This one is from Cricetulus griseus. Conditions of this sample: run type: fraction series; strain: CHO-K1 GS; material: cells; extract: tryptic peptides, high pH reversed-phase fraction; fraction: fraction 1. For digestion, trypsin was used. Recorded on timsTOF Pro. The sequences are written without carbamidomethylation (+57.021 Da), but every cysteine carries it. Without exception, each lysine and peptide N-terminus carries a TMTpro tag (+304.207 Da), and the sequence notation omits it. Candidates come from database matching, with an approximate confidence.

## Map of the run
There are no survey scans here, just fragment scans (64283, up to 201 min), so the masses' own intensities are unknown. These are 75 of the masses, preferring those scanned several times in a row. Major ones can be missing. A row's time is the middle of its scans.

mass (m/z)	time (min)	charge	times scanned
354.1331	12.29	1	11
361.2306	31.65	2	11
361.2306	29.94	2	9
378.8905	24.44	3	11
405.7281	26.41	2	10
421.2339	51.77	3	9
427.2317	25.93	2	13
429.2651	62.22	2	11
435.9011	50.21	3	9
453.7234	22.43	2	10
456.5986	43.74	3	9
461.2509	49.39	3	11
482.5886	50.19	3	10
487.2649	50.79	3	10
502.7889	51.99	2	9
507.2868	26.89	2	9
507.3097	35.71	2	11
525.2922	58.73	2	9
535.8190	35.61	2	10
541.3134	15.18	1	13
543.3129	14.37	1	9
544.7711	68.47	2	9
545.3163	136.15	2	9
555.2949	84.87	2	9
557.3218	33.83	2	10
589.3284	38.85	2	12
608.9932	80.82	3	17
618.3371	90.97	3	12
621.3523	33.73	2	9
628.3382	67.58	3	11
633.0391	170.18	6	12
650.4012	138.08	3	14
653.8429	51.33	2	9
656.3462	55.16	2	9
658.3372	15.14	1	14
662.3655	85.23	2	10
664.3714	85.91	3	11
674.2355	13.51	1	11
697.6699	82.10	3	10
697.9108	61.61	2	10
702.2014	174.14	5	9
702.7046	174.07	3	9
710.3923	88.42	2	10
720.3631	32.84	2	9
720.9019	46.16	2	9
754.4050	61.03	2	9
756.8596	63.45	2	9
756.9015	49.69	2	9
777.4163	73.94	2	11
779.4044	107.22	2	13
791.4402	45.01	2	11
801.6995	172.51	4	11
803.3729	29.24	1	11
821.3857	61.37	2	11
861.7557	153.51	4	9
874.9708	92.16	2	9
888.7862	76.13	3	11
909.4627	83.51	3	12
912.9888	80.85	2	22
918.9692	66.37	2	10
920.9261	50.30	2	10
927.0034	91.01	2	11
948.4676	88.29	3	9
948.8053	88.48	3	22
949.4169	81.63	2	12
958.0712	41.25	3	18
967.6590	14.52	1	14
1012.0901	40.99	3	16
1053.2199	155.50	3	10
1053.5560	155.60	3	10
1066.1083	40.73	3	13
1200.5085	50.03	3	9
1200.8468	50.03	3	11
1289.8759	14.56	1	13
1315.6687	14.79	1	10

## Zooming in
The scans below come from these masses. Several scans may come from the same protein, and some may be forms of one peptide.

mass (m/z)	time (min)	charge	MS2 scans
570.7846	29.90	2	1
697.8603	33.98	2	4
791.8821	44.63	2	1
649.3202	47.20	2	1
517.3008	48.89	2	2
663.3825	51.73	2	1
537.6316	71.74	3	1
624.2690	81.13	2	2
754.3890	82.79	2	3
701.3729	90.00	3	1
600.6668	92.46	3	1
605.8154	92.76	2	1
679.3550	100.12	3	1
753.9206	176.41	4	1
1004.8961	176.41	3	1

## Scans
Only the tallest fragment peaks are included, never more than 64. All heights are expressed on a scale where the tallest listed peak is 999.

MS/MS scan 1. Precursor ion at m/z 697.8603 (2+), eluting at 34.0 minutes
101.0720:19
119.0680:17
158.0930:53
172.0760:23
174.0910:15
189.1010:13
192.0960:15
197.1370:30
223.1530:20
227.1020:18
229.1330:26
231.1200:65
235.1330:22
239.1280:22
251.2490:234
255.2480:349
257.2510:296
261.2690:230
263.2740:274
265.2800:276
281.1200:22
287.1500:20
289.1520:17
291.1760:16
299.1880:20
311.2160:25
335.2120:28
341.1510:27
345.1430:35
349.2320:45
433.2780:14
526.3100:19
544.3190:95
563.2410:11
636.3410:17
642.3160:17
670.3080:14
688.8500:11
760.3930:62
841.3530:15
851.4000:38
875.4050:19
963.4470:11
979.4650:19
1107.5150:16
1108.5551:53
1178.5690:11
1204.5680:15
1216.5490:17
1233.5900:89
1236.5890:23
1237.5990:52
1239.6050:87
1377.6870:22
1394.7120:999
Annotated peaks:
544.3190: y(4)
760.3930: y(6) +TD
875.4050: y(7) +D
433.2780: b(1) +Q
851.4000: b(5)
979.4650: b(6) +Q
1107.5150: b(7) +Q
158.0930: y(1)-NH3
526.3100: y(4)-H2O
642.3160: y(5)-NH3
688.8500: parent-H2O^2
1394.7120: parent
101.0720: imm(Q)
Assignment: QSDTDQQIR
Posterior probability: 90%

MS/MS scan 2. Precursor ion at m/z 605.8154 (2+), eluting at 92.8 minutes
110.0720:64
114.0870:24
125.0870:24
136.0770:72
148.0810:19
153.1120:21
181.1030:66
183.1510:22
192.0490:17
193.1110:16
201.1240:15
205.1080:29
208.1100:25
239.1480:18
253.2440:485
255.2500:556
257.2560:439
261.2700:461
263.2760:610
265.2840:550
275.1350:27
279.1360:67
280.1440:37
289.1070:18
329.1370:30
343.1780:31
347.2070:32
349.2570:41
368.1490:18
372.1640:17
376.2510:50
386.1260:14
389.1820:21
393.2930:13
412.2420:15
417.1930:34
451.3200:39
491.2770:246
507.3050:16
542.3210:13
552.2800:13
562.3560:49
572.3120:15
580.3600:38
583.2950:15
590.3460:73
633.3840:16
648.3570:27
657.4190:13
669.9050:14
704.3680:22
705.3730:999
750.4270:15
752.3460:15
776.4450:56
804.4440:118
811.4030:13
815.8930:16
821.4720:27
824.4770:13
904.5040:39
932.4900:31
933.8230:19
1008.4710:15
Annotated peaks:
279.1360: y(2) +PY
376.2510: b(1) +A
491.2770: b(2) +D
590.3460: b(3) +V
705.3730: b(4) +D
804.4440: b(5) +V
932.4900: b(6) +Q
389.1820: y(3)-H2O
562.3560: a(3)
776.4450: a(5)
904.5040: a(6)
136.0770: imm(Y)
Assignment: ADVDVQPY
Posterior probability: 95%

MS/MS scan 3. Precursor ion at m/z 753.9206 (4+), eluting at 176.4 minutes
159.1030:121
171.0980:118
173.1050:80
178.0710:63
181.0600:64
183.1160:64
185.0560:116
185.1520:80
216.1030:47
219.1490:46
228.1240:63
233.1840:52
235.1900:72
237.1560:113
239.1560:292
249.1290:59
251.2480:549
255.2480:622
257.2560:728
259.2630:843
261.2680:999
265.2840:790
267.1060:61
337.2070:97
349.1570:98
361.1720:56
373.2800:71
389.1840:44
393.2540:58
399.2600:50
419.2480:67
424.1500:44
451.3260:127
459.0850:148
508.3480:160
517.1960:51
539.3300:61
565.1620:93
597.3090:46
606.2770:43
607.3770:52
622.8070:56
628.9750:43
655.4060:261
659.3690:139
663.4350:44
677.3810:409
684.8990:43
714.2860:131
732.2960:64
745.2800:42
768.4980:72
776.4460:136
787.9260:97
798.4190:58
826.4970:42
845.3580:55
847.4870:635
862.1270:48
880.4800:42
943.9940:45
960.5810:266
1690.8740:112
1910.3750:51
Annotated peaks:
451.3260: y(1) +K
508.3480: y(2) +G
655.4060: y(3) +F
768.4980: y(4) +L
677.3810: b(4)
776.4460: b(5) +V
847.4870: b(6) +A
960.5810: b(7) +L
659.3690: b(4)-H2O
Assignment: VDASVALVCDIQNTIINNLFGK
Posterior probability: 90%

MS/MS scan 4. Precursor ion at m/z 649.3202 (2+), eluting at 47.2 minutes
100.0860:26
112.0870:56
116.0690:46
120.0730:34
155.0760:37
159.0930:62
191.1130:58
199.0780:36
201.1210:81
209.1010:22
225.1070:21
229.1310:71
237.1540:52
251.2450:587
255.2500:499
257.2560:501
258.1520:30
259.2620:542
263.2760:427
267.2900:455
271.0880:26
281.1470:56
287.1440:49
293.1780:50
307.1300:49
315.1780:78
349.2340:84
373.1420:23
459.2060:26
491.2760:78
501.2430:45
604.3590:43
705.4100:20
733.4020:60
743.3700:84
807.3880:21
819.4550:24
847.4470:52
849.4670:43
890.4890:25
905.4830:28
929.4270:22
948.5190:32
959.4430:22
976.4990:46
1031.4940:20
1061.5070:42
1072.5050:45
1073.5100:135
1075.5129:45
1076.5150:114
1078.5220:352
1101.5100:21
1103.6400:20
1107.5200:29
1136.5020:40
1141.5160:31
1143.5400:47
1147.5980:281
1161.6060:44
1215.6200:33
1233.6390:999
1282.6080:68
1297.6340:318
Annotated peaks:
491.2760: b(2) +AD
604.3590: b(3) +L
733.4020: b(4) +E
847.4470: b(5) +N
501.2430: y(4)-CH4SO
743.3700: y(6)-CH4SO
705.4100: a(4)
819.4550: a(5)
1297.6340: parent
112.0870: imm(R-NH3)
Assignment: ADLENEM[Oxidation]R
Posterior probability: 90%

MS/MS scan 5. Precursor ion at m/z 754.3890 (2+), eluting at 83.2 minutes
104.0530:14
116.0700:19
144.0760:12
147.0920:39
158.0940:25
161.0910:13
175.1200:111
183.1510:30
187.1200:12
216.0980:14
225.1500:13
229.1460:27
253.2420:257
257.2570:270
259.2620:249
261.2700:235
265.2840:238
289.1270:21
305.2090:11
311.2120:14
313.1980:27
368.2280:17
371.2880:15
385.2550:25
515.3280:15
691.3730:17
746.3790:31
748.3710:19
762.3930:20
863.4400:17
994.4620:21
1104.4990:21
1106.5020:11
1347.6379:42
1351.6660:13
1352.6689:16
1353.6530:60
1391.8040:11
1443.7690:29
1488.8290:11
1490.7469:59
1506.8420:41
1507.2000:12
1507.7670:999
Annotated peaks:
175.1200: y(1) +R
385.2550: y(3) +PL
746.3790: y(6) +TME
1104.4990: y(9) +NED
762.3930: b(4)
863.4400: b(5) +T
158.0940: y(1)-NH3
368.2280: y(3)-NH3
1106.5020: b(7)-NH3
1507.7670: parent
104.0530: imm(M)
Assignment: VNEDTMEPLR
Posterior probability: 90%

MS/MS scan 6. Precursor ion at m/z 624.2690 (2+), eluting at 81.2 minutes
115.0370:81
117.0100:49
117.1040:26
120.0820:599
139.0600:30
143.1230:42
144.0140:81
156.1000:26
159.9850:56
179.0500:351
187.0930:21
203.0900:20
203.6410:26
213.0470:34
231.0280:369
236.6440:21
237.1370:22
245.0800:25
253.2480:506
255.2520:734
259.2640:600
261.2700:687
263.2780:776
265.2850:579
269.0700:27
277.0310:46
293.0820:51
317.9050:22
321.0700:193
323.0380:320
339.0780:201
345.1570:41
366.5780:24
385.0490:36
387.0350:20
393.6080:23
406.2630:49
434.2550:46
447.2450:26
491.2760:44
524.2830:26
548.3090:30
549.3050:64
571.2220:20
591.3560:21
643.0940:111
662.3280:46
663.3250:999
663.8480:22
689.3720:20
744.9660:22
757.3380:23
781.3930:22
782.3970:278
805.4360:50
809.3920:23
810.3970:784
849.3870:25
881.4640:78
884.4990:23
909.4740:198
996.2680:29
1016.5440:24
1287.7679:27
Annotated peaks:
179.0500: y(1) +C
339.0780: y(2) +C
434.2550: b(1) +E
491.2760: b(2) +G
548.3090: b(3) +G
663.3250: b(4) +D
810.3970: b(5) +F
909.4740: b(6) +V
321.0700: y(2)-H2O
406.2630: a(1)
782.3970: a(5)
881.4640: a(6)
120.0820: imm(F)
Assignment: EGGDFVCC
Posterior probability: 99%

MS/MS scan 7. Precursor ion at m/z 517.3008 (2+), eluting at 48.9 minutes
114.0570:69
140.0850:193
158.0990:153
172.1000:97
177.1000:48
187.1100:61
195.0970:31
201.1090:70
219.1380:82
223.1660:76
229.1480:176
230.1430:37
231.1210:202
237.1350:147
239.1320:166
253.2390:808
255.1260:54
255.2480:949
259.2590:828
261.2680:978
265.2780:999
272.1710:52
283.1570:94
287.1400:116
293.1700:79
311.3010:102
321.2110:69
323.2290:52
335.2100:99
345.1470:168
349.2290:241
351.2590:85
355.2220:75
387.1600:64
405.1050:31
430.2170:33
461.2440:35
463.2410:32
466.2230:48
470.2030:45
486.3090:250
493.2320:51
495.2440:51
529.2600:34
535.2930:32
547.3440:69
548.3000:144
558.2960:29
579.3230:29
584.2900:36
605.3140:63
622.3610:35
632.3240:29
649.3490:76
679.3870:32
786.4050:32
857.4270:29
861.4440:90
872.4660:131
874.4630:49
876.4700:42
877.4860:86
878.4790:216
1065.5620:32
Annotated peaks:
272.1710: y(2) +PR
486.3090: y(4) +TI
548.3000: b(3) +AGD
649.3490: b(4) +T
Assignment: AGDTIPR
Posterior probability: 85%

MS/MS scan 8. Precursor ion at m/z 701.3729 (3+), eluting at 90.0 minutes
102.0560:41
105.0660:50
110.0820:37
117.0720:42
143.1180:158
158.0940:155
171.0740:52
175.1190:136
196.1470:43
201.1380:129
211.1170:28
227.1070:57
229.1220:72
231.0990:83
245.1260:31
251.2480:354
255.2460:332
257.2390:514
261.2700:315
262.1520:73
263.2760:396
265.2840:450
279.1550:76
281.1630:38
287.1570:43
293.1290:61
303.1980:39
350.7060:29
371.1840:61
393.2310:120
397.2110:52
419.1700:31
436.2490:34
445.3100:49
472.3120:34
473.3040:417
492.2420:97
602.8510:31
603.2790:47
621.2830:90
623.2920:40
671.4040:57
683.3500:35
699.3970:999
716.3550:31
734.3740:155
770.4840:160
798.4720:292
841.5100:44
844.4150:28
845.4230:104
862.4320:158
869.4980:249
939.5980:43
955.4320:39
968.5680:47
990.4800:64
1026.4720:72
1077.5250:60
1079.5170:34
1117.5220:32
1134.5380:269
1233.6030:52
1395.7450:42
Annotated peaks:
175.1190: y(1) +R
262.1520: y(2) +S
492.2420: y(4) +TE
621.2830: y(5) +E
734.3740: y(6) +L
862.4320: y(7) +Q
990.4800: y(8) +Q
1077.5250: y(9) +S
1134.5380: y(10) +G
1233.6030: y(11) +V
473.3040: b(2) +PA
699.3970: b(4) +PE
798.4720: b(5) +V
869.4980: b(6) +A
968.5680: b(7) +V
158.0940: y(1)-NH3
245.1260: y(2)-NH3
603.2790: y(5)-H2O
716.3550: y(6)-H2O
844.4150: y(7)-H2O
1117.5220: y(10)-NH3
445.3100: a(2)
671.4040: a(4)
841.5100: a(6)
231.0990: internal ET
397.2110: internal APEV
102.0560: imm(E)
Assignment: PAPEVAVGSQQLETESR
Posterior probability: 99%

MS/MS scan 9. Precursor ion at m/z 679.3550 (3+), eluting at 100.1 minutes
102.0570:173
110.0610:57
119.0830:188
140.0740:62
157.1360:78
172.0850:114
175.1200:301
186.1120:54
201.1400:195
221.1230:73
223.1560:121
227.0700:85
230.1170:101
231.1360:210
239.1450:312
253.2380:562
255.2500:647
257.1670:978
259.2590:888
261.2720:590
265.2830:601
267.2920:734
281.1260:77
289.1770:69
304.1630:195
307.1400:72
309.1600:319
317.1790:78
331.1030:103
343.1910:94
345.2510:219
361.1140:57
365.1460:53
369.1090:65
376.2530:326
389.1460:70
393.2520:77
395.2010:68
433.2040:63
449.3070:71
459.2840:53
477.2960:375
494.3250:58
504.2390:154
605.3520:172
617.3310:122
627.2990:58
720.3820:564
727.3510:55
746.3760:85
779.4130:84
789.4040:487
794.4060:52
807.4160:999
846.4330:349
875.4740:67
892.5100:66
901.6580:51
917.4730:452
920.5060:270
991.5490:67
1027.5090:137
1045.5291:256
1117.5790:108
Annotated peaks:
175.1200: y(1) +R
304.1630: y(2) +E
433.2040: y(3) +E
504.2390: y(4) +A
617.3310: y(5) +L
846.4330: y(7) +TQ
917.4730: y(8) +A
1045.5291: y(9) +Q
376.2530: b(1) +A
477.2960: b(2) +T
605.3520: b(3) +Q
720.3820: b(4) +D
807.4160: b(5) +S
920.5060: b(6) +L
991.5490: b(7) +A
1027.5090: y(9)-H2O
459.2840: b(2)-H2O
789.4040: b(5)-H2O
449.3070: a(2)
892.5100: a(6)
Assignment: ATQDSLAQATQLAEER
Posterior probability: 99%

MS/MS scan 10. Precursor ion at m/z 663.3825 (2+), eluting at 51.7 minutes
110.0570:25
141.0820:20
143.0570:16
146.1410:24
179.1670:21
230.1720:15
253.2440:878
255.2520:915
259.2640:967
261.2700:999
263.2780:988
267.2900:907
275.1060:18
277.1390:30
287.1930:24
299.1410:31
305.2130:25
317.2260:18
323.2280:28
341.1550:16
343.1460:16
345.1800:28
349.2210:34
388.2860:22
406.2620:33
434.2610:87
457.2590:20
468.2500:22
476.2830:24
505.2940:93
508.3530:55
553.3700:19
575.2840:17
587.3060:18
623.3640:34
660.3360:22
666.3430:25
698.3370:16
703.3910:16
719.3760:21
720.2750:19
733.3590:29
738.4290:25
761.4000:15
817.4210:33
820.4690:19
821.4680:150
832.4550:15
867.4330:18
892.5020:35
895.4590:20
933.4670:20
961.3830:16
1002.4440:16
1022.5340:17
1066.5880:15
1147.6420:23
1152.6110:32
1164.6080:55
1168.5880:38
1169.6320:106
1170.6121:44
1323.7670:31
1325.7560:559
Annotated peaks:
623.3640: y(3) +DGK
821.4680: y(5) +PT
892.5020: y(6) +A
434.2610: b(1) +E
505.2940: b(2) +A
703.3910: b(4) +PT
406.2620: a(1)
1325.7560: parent
305.2130: whole tag
Assignment: EAPTDGK
Posterior probability: 85%

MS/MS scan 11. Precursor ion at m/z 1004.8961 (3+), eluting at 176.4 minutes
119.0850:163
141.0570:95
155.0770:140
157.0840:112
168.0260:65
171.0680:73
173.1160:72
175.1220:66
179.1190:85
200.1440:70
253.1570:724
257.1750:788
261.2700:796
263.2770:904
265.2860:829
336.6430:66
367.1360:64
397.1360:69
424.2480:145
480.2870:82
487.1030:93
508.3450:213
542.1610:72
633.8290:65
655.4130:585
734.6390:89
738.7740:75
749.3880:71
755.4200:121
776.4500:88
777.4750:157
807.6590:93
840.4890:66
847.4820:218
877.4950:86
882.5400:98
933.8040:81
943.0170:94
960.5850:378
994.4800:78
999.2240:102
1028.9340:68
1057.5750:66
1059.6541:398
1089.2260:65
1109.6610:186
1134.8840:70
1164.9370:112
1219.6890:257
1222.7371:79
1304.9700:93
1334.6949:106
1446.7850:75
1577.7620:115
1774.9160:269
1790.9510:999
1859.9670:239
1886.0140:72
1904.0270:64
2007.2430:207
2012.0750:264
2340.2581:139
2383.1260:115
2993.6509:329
Same neutral mass as scan 3, in a different charge state and at about the same time. Shared peaks include scan 3's b(5), b(6), b(7), y(2) and y(3).
Annotated peaks:
508.3450: y(2) +GK
655.4130: y(3) +F
882.5400: y(5) +NL
1109.6610: y(7) +IN
1222.7371: y(8) +I
776.4500: b(5)
847.4820: b(6) +A
960.5850: b(7) +L
1059.6541: b(8) +V
1219.6890: b(9) +C
1334.6949: b(10) +D
1790.9510: b(14)
1904.0270: b(15) +I
1886.0140: b(15)-H2O
2340.2581: b(19)-H2O
999.2240: parent-NH3^3
Assignment: VDASVALVCDIQNTIINNLFGK
Posterior probability: 99%

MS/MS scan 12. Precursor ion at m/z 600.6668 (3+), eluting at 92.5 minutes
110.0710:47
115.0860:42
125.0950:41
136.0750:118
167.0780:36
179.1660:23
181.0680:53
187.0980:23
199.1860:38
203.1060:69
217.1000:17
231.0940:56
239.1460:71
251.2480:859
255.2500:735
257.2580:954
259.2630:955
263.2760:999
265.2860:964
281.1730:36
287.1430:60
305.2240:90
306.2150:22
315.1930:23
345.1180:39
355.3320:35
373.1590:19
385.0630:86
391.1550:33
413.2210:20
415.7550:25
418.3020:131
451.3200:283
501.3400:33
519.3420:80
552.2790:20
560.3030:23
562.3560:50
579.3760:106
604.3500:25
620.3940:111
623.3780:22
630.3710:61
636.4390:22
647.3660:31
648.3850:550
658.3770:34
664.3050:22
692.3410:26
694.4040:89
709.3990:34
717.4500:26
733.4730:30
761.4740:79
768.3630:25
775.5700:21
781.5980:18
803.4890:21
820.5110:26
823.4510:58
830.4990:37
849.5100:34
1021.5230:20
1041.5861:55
Annotated peaks:
451.3200: y(1) +K
579.3760: y(2) +Q
694.4040: y(3) +D
823.4510: y(4) +E
418.3020: b(1) +I
519.3420: b(2) +T
648.3850: b(3) +E
761.4740: b(4) +L
562.3560: y(2)-NH3
1021.5230: y(6)-H2O
501.3400: b(2)-H2O
630.3710: b(3)-H2O
830.4990: b(5)-H2O
620.3940: a(3)
733.4730: a(4)
Assignment: ITELSEEDQK
Posterior probability: 99%

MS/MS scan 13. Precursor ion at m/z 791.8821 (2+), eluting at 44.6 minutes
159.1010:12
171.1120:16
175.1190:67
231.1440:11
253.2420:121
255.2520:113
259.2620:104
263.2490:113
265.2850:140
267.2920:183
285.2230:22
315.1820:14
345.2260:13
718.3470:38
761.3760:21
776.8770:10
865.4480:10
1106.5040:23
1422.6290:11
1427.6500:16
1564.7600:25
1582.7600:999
Annotated peaks:
175.1190: y(1) +R
345.2260: y(3) +AV
718.3470: y(7)
1106.5040: y(11)
1582.7600: parent
Assignment: GDSVSDNGSDAVR
Posterior probability: 90%

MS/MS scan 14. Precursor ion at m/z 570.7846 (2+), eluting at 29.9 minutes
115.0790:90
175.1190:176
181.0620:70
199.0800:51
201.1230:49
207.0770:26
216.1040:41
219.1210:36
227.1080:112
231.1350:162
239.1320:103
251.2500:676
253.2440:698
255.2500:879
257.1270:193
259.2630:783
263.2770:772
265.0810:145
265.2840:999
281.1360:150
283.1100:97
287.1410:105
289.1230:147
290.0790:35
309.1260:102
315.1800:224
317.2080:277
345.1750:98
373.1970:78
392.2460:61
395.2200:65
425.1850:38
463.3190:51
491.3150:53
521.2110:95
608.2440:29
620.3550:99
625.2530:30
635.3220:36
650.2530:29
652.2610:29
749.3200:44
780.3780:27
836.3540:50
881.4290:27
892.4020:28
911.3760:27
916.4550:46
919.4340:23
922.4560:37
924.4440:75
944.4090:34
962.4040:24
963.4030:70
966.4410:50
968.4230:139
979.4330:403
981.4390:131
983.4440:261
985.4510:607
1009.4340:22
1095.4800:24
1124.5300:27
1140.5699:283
Annotated peaks:
175.1190: y(1) +R
521.2110: y(4) +CEG
650.2530: y(5) +E
749.3200: y(6) +V
392.2460: b(1) +S
491.3150: b(2) +V
620.3550: b(3) +E
780.3780: b(4) +C
966.4410: b(6) +EG
463.3190: a(2)
Assignment: SVECEGR
Posterior probability: 50%

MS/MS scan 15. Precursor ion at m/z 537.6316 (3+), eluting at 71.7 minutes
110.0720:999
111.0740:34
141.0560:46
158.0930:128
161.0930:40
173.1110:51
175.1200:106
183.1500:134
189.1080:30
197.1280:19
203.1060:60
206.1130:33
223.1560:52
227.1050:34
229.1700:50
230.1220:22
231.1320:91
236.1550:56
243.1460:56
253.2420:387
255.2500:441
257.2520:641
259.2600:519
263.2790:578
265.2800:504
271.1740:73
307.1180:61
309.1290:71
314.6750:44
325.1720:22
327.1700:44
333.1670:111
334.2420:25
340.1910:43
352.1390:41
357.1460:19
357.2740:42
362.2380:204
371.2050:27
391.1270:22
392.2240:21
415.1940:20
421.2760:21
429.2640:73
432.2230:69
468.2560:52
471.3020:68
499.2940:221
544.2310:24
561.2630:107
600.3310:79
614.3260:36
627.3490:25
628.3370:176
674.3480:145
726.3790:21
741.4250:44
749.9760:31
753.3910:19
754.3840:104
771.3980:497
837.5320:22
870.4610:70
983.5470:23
Annotated peaks:
175.1200: y(1) +R
432.2230: y(3) +QE
561.2630: y(4) +E
674.3480: y(5) +L
771.3980: y(6) +P
870.4610: y(7) +V
983.5470: y(8) +L
362.2380: b(1) +G
499.2940: b(2) +H
628.3370: b(3) +E
314.6750: b(3)^2
741.4250: b(4) +L
158.0930: y(1)-NH3
415.1940: y(3)-NH3
544.2310: y(4)-NH3
753.3910: y(6)-H2O
754.3840: y(6)-NH3
334.2420: a(1)
471.3020: a(2)
600.3310: a(3)
110.0720: imm(H)
111.0740: imm(H)+i
Assignment: GHELVPLEQER
Posterior probability: 99%

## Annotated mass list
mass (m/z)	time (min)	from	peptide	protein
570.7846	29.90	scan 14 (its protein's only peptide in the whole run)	SVECEGR (only a guess)	Elp5, if the peptide is right (rests on one peptide)
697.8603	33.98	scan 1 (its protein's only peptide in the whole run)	QSDTDQQIR	AP-1 complex-associated regulatory protein isoform X3 (A0A8C2LCA2) (rests on one peptide)
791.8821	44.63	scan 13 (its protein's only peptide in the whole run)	GDSVSDNGSDAVR	Pdcd4 (rests on one peptide)
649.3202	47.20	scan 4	ADLENEM[Oxidation]R	Gtpbp4
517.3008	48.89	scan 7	AGDTIPR	long-chain-fatty-acid--CoA ligase (A0A061IIX3)
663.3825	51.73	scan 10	EAPTDGK	Bcar1
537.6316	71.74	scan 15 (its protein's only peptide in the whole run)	GHELVPLEQER	Trim47 (rests on one peptide)
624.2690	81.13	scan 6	EGGDFVCC	SMU1
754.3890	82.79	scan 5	VNEDTMEPLR	long-chain-fatty-acid--CoA ligase (A0A061IIX3)
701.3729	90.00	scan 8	PAPEVAVGSQQLETESR	Stat2
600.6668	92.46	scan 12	ITELSEEDQK	Gtpbp4
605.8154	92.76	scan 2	ADVDVQPY	Gtpbp4
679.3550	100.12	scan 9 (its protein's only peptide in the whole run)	ATQDSLAQATQLAEER	ATP-binding cassette sub-family B member 10, mitochondrial (A0A061IEI8) (rests on one peptide)
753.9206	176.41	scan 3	VDASVALVCDIQNTIINNLFGK	Acadsb
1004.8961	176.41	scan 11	VDASVALVCDIQNTIINNLFGK	Acadsb

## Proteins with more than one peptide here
- Scans 2, 4 and 12: 3 peptides of Nucleolar GTP-binding protein 1 (Gtpbp4, G3GR93). These scans cover residues 191-198, 296-305 and 518-525 of its 634 residues.
- Scans 5 and 7: 2 peptides of long-chain-fatty-acid--CoA ligase (H671_1g2648, A0A061IIX3). These scans cover residues 74-80 and 479-488 of its 701 residues.